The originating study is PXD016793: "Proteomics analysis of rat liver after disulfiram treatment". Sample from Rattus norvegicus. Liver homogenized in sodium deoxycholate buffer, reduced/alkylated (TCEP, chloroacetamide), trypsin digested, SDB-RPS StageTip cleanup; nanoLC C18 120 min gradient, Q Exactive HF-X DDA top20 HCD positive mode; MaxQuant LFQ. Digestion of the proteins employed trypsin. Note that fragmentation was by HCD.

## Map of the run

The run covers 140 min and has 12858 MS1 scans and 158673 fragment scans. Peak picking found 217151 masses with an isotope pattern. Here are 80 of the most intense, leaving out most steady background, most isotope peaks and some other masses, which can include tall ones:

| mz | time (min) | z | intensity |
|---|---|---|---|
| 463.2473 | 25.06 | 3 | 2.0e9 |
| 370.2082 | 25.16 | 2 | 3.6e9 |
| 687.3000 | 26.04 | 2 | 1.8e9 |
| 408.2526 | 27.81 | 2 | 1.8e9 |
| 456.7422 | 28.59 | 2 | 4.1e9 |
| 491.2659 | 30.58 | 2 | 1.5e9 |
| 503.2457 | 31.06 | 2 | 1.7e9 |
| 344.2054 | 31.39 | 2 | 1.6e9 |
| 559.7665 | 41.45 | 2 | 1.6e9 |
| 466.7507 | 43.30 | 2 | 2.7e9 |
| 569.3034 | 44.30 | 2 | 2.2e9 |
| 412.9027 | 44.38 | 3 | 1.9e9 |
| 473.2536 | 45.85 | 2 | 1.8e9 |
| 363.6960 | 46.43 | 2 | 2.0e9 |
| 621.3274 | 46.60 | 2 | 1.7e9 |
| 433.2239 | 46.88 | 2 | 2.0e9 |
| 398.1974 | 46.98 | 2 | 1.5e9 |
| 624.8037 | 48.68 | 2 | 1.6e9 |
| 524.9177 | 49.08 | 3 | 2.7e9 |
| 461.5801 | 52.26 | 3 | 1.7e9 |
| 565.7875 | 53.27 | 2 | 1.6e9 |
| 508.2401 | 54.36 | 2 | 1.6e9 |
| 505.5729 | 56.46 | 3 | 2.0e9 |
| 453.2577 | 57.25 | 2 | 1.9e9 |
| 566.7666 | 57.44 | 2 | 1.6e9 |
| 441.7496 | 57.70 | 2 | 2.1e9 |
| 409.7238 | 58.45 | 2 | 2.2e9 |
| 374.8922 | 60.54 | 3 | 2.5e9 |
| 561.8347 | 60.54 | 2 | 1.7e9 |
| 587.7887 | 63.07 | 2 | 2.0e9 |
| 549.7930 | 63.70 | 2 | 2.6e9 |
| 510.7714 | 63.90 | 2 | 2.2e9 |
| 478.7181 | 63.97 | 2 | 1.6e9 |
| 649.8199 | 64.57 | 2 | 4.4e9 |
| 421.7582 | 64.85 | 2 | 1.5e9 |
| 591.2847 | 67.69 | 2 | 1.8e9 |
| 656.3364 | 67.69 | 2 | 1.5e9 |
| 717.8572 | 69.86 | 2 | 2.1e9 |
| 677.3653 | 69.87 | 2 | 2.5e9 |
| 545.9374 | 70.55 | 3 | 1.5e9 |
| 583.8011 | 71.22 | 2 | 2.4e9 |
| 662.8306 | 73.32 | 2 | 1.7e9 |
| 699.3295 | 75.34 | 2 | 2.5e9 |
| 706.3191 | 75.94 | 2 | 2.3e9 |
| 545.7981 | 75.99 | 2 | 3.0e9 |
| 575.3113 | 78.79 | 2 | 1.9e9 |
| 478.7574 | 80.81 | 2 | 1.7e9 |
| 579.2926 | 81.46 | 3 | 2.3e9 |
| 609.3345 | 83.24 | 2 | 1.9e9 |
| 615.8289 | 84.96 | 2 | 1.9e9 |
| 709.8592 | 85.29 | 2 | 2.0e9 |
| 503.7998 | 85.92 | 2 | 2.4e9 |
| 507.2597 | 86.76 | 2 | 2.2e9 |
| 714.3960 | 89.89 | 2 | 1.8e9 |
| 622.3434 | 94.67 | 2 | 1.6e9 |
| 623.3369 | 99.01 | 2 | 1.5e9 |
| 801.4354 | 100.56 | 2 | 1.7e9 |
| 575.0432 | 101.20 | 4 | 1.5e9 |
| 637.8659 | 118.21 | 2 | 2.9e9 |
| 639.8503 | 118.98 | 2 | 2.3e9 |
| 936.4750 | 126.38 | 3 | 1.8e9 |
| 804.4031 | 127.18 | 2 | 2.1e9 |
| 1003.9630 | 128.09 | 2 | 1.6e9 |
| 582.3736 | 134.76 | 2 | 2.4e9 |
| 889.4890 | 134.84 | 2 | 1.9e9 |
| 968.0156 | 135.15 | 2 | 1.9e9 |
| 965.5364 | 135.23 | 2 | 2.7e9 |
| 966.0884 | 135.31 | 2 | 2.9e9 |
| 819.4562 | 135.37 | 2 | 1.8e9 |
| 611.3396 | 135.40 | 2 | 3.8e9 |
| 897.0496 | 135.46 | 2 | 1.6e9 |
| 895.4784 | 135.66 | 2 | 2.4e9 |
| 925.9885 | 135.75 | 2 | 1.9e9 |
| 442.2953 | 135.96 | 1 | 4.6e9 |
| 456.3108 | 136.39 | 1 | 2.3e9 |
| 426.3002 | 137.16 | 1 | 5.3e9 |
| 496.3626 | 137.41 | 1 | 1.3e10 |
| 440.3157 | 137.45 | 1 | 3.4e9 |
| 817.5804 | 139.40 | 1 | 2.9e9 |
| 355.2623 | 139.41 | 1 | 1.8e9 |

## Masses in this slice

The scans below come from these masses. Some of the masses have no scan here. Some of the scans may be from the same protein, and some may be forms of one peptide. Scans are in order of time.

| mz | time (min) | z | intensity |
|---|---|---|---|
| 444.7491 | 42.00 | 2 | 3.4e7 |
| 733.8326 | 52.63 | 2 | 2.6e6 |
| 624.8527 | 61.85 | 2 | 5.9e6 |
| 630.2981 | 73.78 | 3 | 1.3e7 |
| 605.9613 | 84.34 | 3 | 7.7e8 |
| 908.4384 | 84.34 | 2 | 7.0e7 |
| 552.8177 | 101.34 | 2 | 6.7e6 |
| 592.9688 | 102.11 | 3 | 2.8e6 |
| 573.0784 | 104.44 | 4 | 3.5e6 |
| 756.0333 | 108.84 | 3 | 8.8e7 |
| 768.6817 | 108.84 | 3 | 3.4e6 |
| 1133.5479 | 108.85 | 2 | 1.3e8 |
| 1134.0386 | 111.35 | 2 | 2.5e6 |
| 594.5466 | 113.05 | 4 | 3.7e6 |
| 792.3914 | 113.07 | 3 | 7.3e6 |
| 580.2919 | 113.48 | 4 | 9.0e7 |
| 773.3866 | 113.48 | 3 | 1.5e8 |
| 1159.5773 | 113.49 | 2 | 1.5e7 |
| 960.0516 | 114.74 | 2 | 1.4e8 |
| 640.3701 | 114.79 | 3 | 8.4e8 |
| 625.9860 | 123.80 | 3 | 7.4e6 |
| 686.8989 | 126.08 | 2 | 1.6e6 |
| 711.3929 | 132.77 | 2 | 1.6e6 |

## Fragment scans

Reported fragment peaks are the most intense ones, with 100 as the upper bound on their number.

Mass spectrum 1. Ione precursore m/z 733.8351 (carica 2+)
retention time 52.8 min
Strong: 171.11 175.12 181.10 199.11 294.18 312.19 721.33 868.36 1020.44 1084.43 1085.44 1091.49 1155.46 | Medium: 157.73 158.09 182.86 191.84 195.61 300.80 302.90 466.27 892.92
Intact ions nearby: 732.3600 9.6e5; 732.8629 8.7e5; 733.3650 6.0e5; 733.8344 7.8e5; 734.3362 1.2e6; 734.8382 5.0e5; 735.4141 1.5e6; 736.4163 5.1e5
Peak labels: 175.12 y1 +R | 721.33 y6 | 868.36 y7 +M(ox) | 1084.43 y9 +TD | 1155.46 y10 +A | 199.11 b2 +PT | 312.19 b3 +L | 158.09 y1-NH3 | 1020.44 y9-CH4SO | 181.10 b2-H2O | 294.18 b3-H2O | 466.27 b5-H2O | 171.11 a2 | 1085.44 y9 iso1
Proposed sequence: PTLATDM(ox)GTMQER, probability 95%
Source protein: ATP synthase F(1) complex catalytic subunit beta, mitochondrial (Atp5f1b, P10719)

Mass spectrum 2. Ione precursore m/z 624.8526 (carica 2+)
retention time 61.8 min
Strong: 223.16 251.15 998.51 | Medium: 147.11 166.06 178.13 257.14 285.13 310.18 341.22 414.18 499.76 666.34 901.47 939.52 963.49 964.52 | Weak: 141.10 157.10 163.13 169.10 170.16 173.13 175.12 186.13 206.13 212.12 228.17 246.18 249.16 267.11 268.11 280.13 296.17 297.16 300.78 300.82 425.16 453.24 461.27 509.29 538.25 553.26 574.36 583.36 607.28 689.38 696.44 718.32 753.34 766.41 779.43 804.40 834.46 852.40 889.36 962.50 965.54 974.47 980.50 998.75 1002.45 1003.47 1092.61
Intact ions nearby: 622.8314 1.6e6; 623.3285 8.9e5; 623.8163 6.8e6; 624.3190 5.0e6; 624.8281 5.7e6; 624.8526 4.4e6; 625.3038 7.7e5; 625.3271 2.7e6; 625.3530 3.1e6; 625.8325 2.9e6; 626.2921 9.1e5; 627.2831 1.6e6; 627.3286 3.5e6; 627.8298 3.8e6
Peak labels: 147.11 y1 +K | 310.18 y2 +Y | 553.26 y4 +QD | 666.34 y5 +L | 779.43 y6 +I | 1092.61 y8 +QK(cam) | 157.10 b2 +GV | 583.36 b5 +QK(cam)I | 696.44 b6 +L | 939.52 b8 +QD | 453.24 b4-NH3
Proposed sequence: GVQK(cam)ILQDYK, probability 70%
Source protein: ATP synthase F(1) complex catalytic subunit beta, mitochondrial (Atp5f1b, P10719), if the peptide is right

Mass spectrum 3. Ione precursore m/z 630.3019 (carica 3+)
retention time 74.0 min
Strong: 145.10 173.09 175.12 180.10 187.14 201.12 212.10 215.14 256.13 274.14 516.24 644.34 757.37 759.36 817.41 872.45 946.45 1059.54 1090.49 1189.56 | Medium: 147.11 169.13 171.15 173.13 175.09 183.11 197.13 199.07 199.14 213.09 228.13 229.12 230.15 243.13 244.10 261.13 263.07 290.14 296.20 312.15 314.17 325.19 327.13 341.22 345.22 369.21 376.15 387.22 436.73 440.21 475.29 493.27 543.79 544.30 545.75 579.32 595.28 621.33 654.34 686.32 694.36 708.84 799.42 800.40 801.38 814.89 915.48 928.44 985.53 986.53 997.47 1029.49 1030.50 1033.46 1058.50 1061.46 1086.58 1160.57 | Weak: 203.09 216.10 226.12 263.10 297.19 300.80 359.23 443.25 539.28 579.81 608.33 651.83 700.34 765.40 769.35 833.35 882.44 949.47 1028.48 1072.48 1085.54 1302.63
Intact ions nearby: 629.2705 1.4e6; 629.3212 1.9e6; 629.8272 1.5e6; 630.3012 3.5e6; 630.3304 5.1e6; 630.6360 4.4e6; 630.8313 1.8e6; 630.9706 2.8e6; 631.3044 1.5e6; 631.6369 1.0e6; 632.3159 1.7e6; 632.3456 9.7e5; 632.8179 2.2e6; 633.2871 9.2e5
Peak labels: 175.12 y1 +R | 345.22 y3 +VA | 312.15 y5 2+ +YD | 817.41 y6 +H(cam) | 946.45 y7 +E | 1033.46 y8 +S | 1090.49 y9 +G | 545.75 y9 2+ | 1189.56 y10 +V | 595.28 y10 2+ | 1302.63 y11 +I | 651.83 y11 2+ | 708.84 y12 2+ +N | 757.37 y13 2+ +P | 814.89 y14 2+ +D | 261.13 b2 +IM(ox) | 376.15 b3 +D | 700.34 b6 +PNI | 799.42 b7 +V | 1072.48 b10 +GSE | 928.44 y7-H2O | 197.13 b2-CH4SO | 325.19 internal PNI | 327.13 internal DPN | 440.21 internal DPNI
Proposed sequence: IM(ox)DPNIVGSEH(cam)YDVAR, probability 80%
Source protein: ATP synthase F(1) complex catalytic subunit beta, mitochondrial (Atp5f1b, P10719), if the peptide is right

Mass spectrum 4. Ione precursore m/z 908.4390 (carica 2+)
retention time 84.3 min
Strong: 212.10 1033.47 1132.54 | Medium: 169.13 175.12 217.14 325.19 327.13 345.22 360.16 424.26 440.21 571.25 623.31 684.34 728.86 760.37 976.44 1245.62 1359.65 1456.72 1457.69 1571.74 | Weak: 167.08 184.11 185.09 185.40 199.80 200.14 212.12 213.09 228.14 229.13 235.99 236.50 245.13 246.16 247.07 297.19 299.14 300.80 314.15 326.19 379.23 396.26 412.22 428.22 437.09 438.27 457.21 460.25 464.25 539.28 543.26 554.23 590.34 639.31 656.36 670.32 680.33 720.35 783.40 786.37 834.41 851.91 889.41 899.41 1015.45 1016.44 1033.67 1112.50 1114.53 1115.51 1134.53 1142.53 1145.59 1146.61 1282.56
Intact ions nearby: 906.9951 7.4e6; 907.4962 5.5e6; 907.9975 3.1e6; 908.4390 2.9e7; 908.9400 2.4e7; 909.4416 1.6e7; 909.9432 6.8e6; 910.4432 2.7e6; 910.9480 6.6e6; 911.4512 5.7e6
Peak labels: 175.12 y1 +R | 246.16 y2 +A | 345.22 y3 +V | 460.25 y4 +D | 623.31 y5 +Y | 760.37 y6 +H | 889.41 y7 +E | 976.44 y8 +S | 1033.47 y9 +G | 1132.54 y10 +V | 1245.62 y11 +I | 1359.65 y12 +N | 680.33 y12 2+ | 1456.72 y13 +P | 728.86 y13 2+ | 1571.74 y14 +D | 786.37 y14 2+ | 851.91 y15 2+ +M | 245.13 b2 +IM | 360.16 b3 +D | 457.21 b4 +P | 571.25 b5 +N | 684.34 b6 +I | 783.40 b7 +V | 229.13 y2-NH3 | 1015.45 y9-H2O | 1016.44 y9-NH3 | 1114.53 y10-H2O | 1115.51 y10-NH3 | 720.35 y13-NH3 2+ | 554.23 b5-NH3 | 217.14 a2 | 543.26 a5 | 184.11 internal PN-CO | 185.09 internal DP-CO | 200.14 internal NI-CO | 212.10 internal PN | 213.09 internal DP | 228.14 internal NI | 247.07 internal MD | 325.19 internal PNI | 327.13 internal DPN | 424.26 internal PNIV | 440.21 internal DPNI
Proposed sequence: IMDPNIVGSEHYDVAR, probability 99%
Source protein: ATP synthase F(1) complex catalytic subunit beta, mitochondrial (Atp5f1b, P10719)

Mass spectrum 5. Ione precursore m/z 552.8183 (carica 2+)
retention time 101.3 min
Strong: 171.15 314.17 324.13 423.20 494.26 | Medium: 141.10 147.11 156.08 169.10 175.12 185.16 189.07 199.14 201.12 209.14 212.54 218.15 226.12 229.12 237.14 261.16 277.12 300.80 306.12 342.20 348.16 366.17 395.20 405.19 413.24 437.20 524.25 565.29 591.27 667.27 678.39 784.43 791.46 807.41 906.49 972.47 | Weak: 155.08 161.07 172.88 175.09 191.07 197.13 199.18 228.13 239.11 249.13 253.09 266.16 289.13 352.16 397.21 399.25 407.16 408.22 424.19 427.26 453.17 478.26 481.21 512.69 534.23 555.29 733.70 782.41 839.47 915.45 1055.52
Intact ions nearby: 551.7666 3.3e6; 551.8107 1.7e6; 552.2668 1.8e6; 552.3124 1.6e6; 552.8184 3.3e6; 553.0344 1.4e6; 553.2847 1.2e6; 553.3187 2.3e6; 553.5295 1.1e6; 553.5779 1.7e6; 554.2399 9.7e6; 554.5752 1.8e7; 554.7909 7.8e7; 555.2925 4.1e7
Peak labels: 147.11 y1 +K | 218.15 y2 +A | 494.26 y4 +P(ox)Y | 565.29 y5 +A | 678.39 y6 +L | 791.46 y7 +L | 906.49 y8 +D | 199.14 b2 +VV | 314.17 b3 +D | 427.26 b4 +L | 201.12 y2-NH3 | 171.15 a2 | 342.20 internal DLL | 413.24 internal DLLA
Proposed sequence: VVDLLAP(ox)YAK, probability 70%
Source protein: ATP synthase F(1) complex catalytic subunit beta, mitochondrial (Atp5f1b, P10719), if the peptide is right

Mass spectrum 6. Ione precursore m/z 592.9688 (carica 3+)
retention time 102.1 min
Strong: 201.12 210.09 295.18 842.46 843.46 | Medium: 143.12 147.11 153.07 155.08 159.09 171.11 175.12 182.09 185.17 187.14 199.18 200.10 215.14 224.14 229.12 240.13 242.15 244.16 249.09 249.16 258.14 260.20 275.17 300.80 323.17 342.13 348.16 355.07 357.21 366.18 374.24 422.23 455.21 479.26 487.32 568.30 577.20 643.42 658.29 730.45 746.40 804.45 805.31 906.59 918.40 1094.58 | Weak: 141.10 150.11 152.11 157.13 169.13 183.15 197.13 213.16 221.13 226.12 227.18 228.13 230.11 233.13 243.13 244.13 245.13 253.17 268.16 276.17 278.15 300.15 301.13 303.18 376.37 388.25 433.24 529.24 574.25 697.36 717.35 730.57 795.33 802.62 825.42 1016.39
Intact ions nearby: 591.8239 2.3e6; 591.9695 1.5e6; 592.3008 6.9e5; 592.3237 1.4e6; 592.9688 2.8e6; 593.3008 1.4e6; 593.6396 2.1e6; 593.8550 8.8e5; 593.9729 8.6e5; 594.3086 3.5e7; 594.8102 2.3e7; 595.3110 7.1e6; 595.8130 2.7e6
Peak labels: 147.11 y1 +K | 260.20 y2 +L | 374.24 y3 +N | 487.32 y4 +I | 244.16 y4 2+ | 643.42 y6 +GV | 730.45 y7 +S | 229.12 b2 +DL | 529.24 b4 +YH | 658.29 b5 +E | 805.31 b6 +M(ox) | 918.40 b7 +I | 357.21 y3-NH3 | 842.46 y8-NH3 | 201.12 a2 | 226.12 internal SGV-H2O | 244.13 internal SGV
Proposed sequence: DLYHEM(ox)IESGVINLK, probability 99%
Source protein: ATP synthase F(1) complex catalytic subunit beta, mitochondrial (Atp5f1b, P10719)

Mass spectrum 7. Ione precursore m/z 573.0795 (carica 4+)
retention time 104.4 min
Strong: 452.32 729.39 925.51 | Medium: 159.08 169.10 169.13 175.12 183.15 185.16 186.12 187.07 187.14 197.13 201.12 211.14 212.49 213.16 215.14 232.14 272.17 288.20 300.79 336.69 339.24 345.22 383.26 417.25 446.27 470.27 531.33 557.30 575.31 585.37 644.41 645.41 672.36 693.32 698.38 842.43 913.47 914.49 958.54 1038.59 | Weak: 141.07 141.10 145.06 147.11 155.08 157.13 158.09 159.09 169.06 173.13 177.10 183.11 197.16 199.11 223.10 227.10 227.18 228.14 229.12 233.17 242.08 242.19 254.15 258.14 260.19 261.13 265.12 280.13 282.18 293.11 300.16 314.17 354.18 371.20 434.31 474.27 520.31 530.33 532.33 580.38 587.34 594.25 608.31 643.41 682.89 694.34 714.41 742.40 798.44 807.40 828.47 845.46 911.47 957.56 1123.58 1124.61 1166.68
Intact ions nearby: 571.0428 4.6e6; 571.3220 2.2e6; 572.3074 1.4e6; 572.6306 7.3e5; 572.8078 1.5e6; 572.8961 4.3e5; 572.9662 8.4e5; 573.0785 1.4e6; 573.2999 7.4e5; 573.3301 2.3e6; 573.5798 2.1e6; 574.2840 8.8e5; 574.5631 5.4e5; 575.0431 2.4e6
Peak labels: 175.12 y1 +R | 232.14 y2 +G | 345.22 y3 +L | 446.27 y4 +T | 575.31 y5 +E | 672.36 y6 +P | 336.69 y6 2+ | 729.39 y7 +G | 828.47 y8 +V | 925.51 y9 +P | 1038.59 y10 +I | 1166.68 y11 +K | 371.20 b3 +GQK(cam) | 470.27 b4 +V | 698.38 b6 +LD | 842.43 b8 +SG | 913.47 b9 +A | 682.89 b13 2+ | 557.30 y5-H2O | 845.46 y17-NH3 2+ | 169.06 b2-NH3 | 354.18 b3-NH3 | 177.10 b3-H2O 2+ | 158.09 a2 | 254.15 internal PVG | 282.18 internal API | 339.24 internal PIK | 452.32 internal PIKI
Proposed sequence: GQK(cam)VLDSGAPIKIPVGPETLGR, probability 45%; alternatively (cam)-GQKVLDSGAPIKIPVGPETLGR, probability 30%
These differ only in where the modification sits.
Source protein: ATP synthase F(1) complex catalytic subunit beta, mitochondrial (Atp5f1b, P10719), if the peptide is right

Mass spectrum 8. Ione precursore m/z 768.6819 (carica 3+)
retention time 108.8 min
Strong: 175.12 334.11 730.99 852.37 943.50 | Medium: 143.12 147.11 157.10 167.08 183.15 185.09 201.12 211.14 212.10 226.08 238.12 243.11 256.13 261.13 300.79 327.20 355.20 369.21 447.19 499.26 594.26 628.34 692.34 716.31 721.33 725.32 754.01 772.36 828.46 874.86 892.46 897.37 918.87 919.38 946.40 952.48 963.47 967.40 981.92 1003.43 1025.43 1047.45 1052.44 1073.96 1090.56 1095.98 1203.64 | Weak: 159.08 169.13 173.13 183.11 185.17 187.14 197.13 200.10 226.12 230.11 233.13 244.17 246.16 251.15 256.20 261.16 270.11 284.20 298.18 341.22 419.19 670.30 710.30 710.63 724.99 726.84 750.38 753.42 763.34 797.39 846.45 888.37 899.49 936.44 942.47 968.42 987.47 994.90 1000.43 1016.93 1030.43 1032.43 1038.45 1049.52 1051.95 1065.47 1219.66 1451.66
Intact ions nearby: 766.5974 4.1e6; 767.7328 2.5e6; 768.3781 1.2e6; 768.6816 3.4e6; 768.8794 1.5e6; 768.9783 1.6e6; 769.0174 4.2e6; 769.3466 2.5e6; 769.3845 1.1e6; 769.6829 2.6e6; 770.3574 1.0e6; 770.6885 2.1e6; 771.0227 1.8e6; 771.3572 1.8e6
Peak labels: 175.12 y1 +R | 721.33 y6 | 852.37 y7 +M | 918.87 y16 2+ | 968.42 y17 2+ +V | 1047.45 y19 2+ +SA | 1095.98 y20 2+ +P | 730.99 y20 3+ | 211.14 b2 +IP | 298.18 b3 +S | 369.21 b4 +A | 1038.45 y19-H2O 2+ | 183.15 a2 | 341.22 a4
Proposed sequence: IPSAVGYQPTLATDMGTMQER with a calcium ion in place of two protons (+37.947 Da) (unlocalised), probability 40%
Source protein: ATP synthase F(1) complex catalytic subunit beta, mitochondrial (Atp5f1b, P10719), if the peptide is right

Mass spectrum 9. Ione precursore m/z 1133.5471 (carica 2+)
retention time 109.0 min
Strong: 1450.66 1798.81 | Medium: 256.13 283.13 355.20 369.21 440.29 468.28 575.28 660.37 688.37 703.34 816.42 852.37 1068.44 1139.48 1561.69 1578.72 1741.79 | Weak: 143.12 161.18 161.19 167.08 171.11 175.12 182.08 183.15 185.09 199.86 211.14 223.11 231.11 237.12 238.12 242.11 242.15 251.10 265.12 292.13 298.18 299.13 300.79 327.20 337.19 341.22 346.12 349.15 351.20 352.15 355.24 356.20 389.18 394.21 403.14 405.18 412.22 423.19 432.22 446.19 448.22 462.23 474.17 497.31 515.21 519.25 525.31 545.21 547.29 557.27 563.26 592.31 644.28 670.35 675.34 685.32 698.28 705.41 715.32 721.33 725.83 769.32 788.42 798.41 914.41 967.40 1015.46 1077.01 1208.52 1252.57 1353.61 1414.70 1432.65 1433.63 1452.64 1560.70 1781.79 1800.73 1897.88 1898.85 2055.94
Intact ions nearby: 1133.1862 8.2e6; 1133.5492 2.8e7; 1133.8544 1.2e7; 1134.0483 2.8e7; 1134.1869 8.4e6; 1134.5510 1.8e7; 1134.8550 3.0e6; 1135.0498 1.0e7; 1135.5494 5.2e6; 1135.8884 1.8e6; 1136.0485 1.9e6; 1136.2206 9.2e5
Peak labels: 175.12 y1 +R | 432.22 y3 +QE | 563.26 y4 +M | 721.33 y6 +GT | 852.37 y7 +M | 967.40 y8 +D | 1068.44 y9 +T | 1139.48 y10 +A | 1252.57 y11 +L | 1353.61 y12 +T | 1450.66 y13 +P | 725.83 y13 2+ | 1578.72 y14 +Q | 1741.79 y15 +Y | 1798.81 y16 +G | 1897.88 y17 +V | 2055.94 y19 +SA | 1077.01 y20 2+ +P | 211.14 b2 +IP | 298.18 b3 +S | 369.21 b4 +A | 468.28 b5 +V | 525.31 b6 +G | 688.37 b7 +Y | 816.42 b8 +Q | 1432.65 y13-H2O | 1433.63 y13-NH3 | 1560.70 y14-H2O | 1561.69 y14-NH3 | 1781.79 y16-NH3 | 351.20 b4-H2O | 670.35 b7-H2O | 798.41 b8-H2O | 183.15 a2 | 341.22 a4 | 440.29 a5 | 497.31 a6 | 660.37 a7 | 167.08 internal PS-H2O | 185.09 internal PS | 238.12 internal PSA-H2O | 256.13 internal PSA | 292.13 internal YQ | 349.15 internal GYQ | 355.20 internal PSAV | 389.18 internal YQP | 412.22 internal PSAVG | 448.22 internal VGYQ | 575.28 internal PSAVGY
Proposed sequence: IPSAVGYQPTLATDMGTMQER, probability 99%
Source protein: ATP synthase F(1) complex catalytic subunit beta, mitochondrial (Atp5f1b, P10719)
Probably mixed in: AVANC(cam)QAAQGQYVHTGSSGAASTQSLFTASYTY (3+, m/z 1133.19): 171.11 b2 | 182.08 y1 | 242.15 b3 | 283.13 y2 | 356.20 b4 | 446.19 y3 | 644.28 b6 | 715.32 b7 | 914.41 b9

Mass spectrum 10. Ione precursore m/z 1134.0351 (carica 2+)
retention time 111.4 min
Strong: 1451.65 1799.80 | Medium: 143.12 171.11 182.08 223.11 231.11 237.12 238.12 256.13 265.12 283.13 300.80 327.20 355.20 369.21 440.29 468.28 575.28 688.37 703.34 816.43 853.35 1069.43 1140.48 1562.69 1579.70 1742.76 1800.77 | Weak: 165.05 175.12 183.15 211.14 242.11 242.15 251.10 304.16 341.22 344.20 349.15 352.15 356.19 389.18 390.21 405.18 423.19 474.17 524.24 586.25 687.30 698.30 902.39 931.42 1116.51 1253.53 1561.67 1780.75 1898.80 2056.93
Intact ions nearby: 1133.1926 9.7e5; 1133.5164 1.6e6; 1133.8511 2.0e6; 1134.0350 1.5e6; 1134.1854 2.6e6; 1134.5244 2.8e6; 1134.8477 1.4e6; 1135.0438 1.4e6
Compared with scan 9, the neutral mass is about 0.98 Da heavier. Shared peaks include that scan's b2, b4, b5, b7, b8 and y1. Shifted by that mass: that scan's y7 to 853.35, y9 to 1069.43, y10 to 1140.48, y11 to 1253.53, y13 to 1451.65.
Peak labels: 175.12 y1 +R | 304.16 y2 +E | 853.35 y7 | 1069.43 y9 +TD | 1140.48 y10 +A | 1253.53 y11 +L | 1451.65 y13 +PT | 1579.70 y14 +Q | 1742.76 y15 +Y | 1799.80 y16 +G | 2056.93 y19 +SAV | 211.14 b2 +IP | 369.21 b4 +SA | 468.28 b5 +V | 688.37 b7 +GY | 816.43 b8 +Q | 1562.69 y14-NH3 | 183.15 a2 | 341.22 a4 | 440.29 a5 | 143.12 internal AV-CO | 171.11 internal AV | 238.12 internal PSA-H2O | 256.13 internal PSA | 349.15 internal GYQ | 355.20 internal PSAV | 389.18 internal YQP | 575.28 internal PSAVGY
Proposed sequence: IPSAVGYQPTLATDMGTMQ(deam)ER, probability 90%
Source protein: ATP synthase F(1) complex catalytic subunit beta, mitochondrial (Atp5f1b, P10719)

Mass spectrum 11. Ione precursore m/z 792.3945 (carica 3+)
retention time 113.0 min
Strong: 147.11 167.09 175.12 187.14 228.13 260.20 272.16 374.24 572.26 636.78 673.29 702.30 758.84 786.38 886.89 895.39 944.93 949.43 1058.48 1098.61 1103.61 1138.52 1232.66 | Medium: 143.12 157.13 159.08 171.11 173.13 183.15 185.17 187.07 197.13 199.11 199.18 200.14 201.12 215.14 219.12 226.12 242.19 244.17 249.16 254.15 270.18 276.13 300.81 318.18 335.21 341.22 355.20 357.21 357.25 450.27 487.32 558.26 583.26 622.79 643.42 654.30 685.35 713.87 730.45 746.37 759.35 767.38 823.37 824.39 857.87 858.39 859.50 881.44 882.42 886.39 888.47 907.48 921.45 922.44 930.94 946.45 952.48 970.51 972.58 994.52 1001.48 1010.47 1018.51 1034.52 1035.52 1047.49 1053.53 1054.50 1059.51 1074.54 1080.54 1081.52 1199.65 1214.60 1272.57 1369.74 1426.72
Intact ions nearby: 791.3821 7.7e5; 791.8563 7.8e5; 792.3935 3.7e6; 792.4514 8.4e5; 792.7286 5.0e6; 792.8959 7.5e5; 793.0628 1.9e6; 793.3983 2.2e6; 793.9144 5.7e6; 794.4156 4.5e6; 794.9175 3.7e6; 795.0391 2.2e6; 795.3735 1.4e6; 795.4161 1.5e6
Against scan 6, this peptide measures about 598.28 Da heavier. Recurring here: that scan's y1, y2, y3, y4, y4 2+, y6 and y7.
Peak labels: 147.11 y1 +K | 260.20 y2 +L | 374.24 y3 +N | 487.32 y4 +I | 244.17 y4 2+ | 643.42 y6 +GV | 730.45 y7 +S | 859.50 y8 +E | 972.58 y9 +I | 1103.61 y10 +M | 1232.66 y11 +E | 1426.72 y12 +H(cam) | 713.87 y12 2+ | 1059.51 y18 2+ | 558.26 b5 | 673.29 b6 +D | 786.38 b7 +L | 949.43 b8 +Y | 572.26 b9 2+ +H(cam) | 1272.57 b10 +E | 636.78 b10 2+ | 702.30 b11 2+ +M | 758.84 b12 2+ +I | 823.37 b13 2+ +E | 895.39 b15 2+ +SG | 944.93 b16 2+ +V | 1001.48 b17 2+ +I | 1058.48 b18 2+ +N | 242.19 y2-H2O | 357.21 y3-NH3 | 857.87 b14-H2O 2+ | 886.39 b15-H2O 2+ | 886.89 b15-NH3 2+ | 921.45 a8 | 159.08 internal EG-CO | 187.07 internal EG | 200.14 internal IN-CO | 228.13 internal IN | 270.18 internal GVI | 341.22 internal INL
Proposed sequence: TREGNDLYH(cam)EMIESGVINLK, probability 90%
Source protein: ATP synthase F(1) complex catalytic subunit beta, mitochondrial (Atp5f1b, P10719)

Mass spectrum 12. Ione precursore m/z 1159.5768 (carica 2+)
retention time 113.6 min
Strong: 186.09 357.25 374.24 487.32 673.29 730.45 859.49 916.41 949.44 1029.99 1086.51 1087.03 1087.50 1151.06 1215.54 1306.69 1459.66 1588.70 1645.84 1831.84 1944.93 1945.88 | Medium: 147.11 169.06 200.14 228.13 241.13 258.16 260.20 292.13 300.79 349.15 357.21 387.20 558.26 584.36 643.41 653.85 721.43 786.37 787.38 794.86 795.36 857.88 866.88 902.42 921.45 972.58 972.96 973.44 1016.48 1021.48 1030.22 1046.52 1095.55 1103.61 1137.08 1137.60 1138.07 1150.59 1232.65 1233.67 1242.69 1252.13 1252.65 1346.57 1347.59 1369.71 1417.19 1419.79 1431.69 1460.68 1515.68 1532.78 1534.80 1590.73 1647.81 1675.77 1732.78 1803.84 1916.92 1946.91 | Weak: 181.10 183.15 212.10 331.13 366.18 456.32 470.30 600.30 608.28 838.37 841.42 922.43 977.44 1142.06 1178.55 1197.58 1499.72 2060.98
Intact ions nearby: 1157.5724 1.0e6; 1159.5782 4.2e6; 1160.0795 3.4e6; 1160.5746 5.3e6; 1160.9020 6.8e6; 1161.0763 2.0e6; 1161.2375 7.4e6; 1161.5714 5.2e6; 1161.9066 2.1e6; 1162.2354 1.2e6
Relative to scan 11, the neutral mass is about 57.02 Da lighter. Shared peaks include that scan's y3, y4, y6, y7, y8, y9, y10 and y11. Shifted by that mass, divided by the ion's charge: that scan's b10 to 1215.54, b10 2+ to 608.28, b13 2+ to 794.86, b15 2+ to 866.88, b16 2+ to 916.41.
Peak labels: 147.11 y1 +K | 260.20 y2 +L | 374.24 y3 +N | 487.32 y4 +I | 643.41 y6 +GV | 730.45 y7 +S | 859.49 y8 +E | 972.58 y9 +I | 1103.61 y10 +M | 1232.65 y11 +E | 1369.71 y12 +H | 1532.78 y13 +Y | 1645.84 y14 +L | 2060.98 y18 | 258.16 b2 +TR | 387.20 b3 +E | 558.26 b5 +GN | 673.29 b6 +D | 786.37 b7 +L | 949.44 b8 +Y | 1086.51 b9 +H | 1215.54 b10 +E | 608.28 b10 2+ | 1346.57 b11 +M | 1459.66 b12 +I | 1588.70 b13 +E | 794.86 b13 2+ | 1675.77 b14 +S | 838.37 b14 2+ | 1732.78 b15 +G | 866.88 b15 2+ | 1831.84 b16 +V | 916.41 b16 2+ | 1944.93 b17 +I | 972.96 b17 2+ | 1029.99 b18 2+ +N | 357.21 y3-NH3 | 470.30 y4-NH3 | 241.13 b2-NH3 | 857.88 b15-H2O 2+ | 1021.48 b18-NH3 2+ | 921.45 a8 | 1803.84 a16 | 1916.92 a17 | 1150.59 p-H2O 2+ | 1151.06 p-NH3 2+ | 200.14 internal IN-CO | 228.13 internal IN | 795.36 b13 2+ iso1
Proposed sequence: TREGNDLYHEMIESGVINLK, probability 99%
Source protein: ATP synthase F(1) complex catalytic subunit beta, mitochondrial (Atp5f1b, P10719)

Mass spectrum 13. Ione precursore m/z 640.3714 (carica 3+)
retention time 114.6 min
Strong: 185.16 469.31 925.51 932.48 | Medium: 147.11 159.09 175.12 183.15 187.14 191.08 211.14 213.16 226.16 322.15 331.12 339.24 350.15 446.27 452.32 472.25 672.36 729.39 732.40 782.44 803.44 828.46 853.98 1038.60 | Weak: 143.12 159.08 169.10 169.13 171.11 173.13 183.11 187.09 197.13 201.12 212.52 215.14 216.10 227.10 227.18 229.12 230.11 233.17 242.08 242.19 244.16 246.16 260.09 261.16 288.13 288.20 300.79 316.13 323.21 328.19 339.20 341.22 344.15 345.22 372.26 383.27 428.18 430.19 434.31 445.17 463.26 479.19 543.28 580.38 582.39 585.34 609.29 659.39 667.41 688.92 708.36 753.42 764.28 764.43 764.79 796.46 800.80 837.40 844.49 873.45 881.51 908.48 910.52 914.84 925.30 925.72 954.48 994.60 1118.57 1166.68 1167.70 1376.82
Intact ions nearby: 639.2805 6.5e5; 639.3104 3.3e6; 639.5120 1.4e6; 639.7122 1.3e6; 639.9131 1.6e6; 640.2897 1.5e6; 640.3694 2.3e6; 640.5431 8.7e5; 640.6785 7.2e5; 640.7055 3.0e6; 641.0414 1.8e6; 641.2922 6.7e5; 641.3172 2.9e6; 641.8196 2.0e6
Peak labels: 175.12 y1 +R | 345.22 y3 +LG | 446.27 y4 +T | 672.36 y6 +PE | 729.39 y7 +G | 828.46 y8 +V | 925.51 y9 +P | 463.26 y9 2+ | 1038.60 y10 +I | 1166.68 y11 +K | 1376.82 y13 +PI | 688.92 y13 2+ | 796.46 y16 2+ +SGA | 853.98 y17 2+ +D | 910.52 y18 2+ +L | 213.16 b2 +VL | 328.19 b3 +D | 543.28 b6 +SGA | 753.42 b8 +PI | 881.51 b9 +K | 994.60 b10 +I | 844.49 b17 2+ | 908.48 y9-NH3 | 185.16 a2 | 216.10 internal SGA | 242.08 internal DSG-H2O | 260.09 internal DSG | 331.12 internal DSGA | 339.20 internal GAPI | 339.24 internal PIK | 452.32 internal PIKI
Proposed sequence: VLDSGAPIKIPVGPETLGR, probability 99%
Source protein: ATP synthase F(1) complex catalytic subunit beta, mitochondrial (Atp5f1b, P10719)

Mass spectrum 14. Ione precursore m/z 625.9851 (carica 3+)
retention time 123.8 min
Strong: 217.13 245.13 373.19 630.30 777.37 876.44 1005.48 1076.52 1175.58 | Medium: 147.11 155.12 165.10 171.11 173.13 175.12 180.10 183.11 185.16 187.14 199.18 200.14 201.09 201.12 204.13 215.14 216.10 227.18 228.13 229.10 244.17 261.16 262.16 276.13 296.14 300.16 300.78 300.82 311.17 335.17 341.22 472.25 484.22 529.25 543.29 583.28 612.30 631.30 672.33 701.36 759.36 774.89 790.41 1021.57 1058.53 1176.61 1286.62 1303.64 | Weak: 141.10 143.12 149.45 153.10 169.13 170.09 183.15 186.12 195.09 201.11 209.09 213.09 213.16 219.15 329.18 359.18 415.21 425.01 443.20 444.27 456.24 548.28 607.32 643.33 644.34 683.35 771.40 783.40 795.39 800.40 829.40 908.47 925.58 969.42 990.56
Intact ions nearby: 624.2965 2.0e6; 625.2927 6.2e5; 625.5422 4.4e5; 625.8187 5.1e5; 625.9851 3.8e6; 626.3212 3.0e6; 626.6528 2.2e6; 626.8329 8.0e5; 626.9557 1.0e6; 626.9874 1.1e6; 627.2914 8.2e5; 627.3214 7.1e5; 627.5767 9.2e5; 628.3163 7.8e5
Peak labels: 147.11 y1 +K | 204.13 y2 +G | 335.17 y3 +M | 529.25 y5 +GH | 630.30 y6 +T | 777.37 y7 +F | 876.44 y8 +V | 1005.48 y9 +E | 1076.52 y10 +A | 1175.58 y11 +V | 1303.64 y12 +Q | 201.12 b2 +LS | 329.18 b3 +Q | 701.36 b6 +PFQ | 771.40 b14 2+ | 186.12 y2-H2O | 612.30 y6-H2O | 759.36 y7-H2O | 1286.62 y12-NH3 | 643.33 y12-H2O 2+ | 183.11 b2-H2O | 311.17 b3-H2O | 683.35 b6-H2O | 783.40 b7-NH3 | 173.13 a2 | 143.12 internal VA-CO | 171.11 internal VA | 195.09 internal GH | 200.14 internal QV-CO | 201.09 internal AE | 216.10 internal SQ | 217.13 internal PF-CO | 228.13 internal QV | 245.13 internal PF | 276.13 internal FQ | 296.14 internal TGH | 300.16 internal VAE | 373.19 internal QPF | 472.25 internal PFQV | 543.29 internal PFQVA | 672.33 internal PFQVAE
Proposed sequence: LSQPFQVAEVFTGHMGK, probability 99%
Source protein: ATP synthase F(1) complex catalytic subunit beta, mitochondrial (Atp5f1b, P10719)

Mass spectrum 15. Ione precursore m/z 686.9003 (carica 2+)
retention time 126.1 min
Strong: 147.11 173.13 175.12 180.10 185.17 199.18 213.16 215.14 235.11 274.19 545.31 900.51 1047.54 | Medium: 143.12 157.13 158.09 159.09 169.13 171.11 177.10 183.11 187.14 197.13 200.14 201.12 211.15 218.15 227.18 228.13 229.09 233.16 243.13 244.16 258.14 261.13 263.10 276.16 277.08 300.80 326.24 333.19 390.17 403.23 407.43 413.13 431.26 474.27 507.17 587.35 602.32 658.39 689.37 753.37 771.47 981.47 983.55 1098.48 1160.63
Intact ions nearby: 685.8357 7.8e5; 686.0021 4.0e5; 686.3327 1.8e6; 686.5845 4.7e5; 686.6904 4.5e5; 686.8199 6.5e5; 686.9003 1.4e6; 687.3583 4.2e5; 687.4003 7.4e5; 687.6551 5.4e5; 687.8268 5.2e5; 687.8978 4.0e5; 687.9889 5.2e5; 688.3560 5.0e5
Peak labels: 147.11 y1 +K | 218.15 y2 +A | 431.26 y4 +NV | 545.31 y5 +N | 658.39 y6 +I | 771.47 y7 +L | 900.51 y8 +E | 1047.54 y9 +M(ox) | 1160.63 y10 +I | 213.16 b2 +VL | 326.24 b3 +I | 602.32 b5 +M(ox)E | 200.14 y2-H2O | 201.12 y2-NH3 | 983.55 y9-CH4SO | 185.17 a2 | 390.17 internal IM(ox)E
Proposed sequence: VLIM(ox)ELINNVAK, probability 99%
Source protein: ATP synthase F(1) complex catalytic subunit beta, mitochondrial (Atp5f1b, P10719)

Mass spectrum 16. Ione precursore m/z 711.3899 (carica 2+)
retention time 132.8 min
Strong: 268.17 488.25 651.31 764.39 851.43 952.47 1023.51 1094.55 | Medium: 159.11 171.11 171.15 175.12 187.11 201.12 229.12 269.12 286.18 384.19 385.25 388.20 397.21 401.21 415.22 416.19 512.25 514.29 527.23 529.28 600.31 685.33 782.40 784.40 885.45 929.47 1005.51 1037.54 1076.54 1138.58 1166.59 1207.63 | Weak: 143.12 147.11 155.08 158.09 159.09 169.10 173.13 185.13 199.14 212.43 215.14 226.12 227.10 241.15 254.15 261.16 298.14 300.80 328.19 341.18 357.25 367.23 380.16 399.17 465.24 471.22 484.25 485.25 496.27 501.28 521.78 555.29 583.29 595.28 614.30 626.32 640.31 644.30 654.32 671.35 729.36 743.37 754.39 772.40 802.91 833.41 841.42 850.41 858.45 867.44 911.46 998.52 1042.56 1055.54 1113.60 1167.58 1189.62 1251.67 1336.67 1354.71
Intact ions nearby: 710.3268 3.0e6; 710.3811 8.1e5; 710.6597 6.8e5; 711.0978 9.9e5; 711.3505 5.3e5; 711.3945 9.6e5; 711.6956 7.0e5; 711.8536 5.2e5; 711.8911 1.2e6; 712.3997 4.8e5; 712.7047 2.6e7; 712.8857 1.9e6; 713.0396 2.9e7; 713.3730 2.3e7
Peak labels: nothing assigned
Proposed sequence: not identified

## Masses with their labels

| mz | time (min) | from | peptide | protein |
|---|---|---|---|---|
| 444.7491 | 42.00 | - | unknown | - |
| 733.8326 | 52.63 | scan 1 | PTLATDM(ox)GTMQER | Atp5f1b |
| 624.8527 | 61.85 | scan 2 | GVQK(cam)ILQDYK (uncertain) | Atp5f1b, if the peptide is right |
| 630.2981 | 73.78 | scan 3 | IM(ox)DPNIVGSEH(cam)YDVAR (uncertain) | Atp5f1b, if the peptide is right |
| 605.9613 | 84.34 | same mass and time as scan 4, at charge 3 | IMDPNIVGSEHYDVAR | Atp5f1b |
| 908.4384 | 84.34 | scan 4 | IMDPNIVGSEHYDVAR | Atp5f1b |
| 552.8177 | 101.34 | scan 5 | VVDLLAP(ox)YAK (uncertain) | Atp5f1b, if the peptide is right |
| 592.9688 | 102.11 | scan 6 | DLYHEM(ox)IESGVINLK | Atp5f1b |
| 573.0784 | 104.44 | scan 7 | GQK(cam)VLDSGAPIKIPVGPETLGR (only a guess) | Atp5f1b, if the peptide is right |
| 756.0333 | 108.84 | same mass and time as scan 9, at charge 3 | IPSAVGYQPTLATDMGTMQER | Atp5f1b |
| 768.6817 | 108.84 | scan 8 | IPSAVGYQPTLATDMGTMQER plus a calcium ion in place of two protons (+37.947 Da), site not determined (only a guess) | Atp5f1b, if the peptide is right |
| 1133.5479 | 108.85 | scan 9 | IPSAVGYQPTLATDMGTMQER | Atp5f1b |
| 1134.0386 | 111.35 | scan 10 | IPSAVGYQPTLATDMGTMQ(deam)ER | Atp5f1b |
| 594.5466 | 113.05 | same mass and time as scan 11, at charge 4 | TREGNDLYH(cam)EMIESGVINLK | Atp5f1b |
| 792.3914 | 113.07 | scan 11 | TREGNDLYH(cam)EMIESGVINLK | Atp5f1b |
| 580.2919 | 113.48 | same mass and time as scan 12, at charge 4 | TREGNDLYHEMIESGVINLK | Atp5f1b |
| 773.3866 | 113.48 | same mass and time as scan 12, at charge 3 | TREGNDLYHEMIESGVINLK | Atp5f1b |
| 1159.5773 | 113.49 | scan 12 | TREGNDLYHEMIESGVINLK | Atp5f1b |
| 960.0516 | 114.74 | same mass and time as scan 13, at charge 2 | VLDSGAPIKIPVGPETLGR | Atp5f1b |
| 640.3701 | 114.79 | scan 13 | VLDSGAPIKIPVGPETLGR | Atp5f1b |
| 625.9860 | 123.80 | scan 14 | LSQPFQVAEVFTGHMGK | Atp5f1b |
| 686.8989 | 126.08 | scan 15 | VLIM(ox)ELINNVAK | Atp5f1b |
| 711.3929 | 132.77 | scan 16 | unknown | - |

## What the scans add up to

- Scans 1, 4, 6, 9, 10, 11, 12, 13, 14 and 15: 8 peptides of ATP synthase F(1) complex catalytic subunit beta, mitochondrial (Atp5f1b, P10719). These scans cover residues 125-143, 214-225, 240-259, 325-345, 407-422 and 464-480 of its 529 residues. Scans 2, 3, 5, 7 and 8 may belong here too.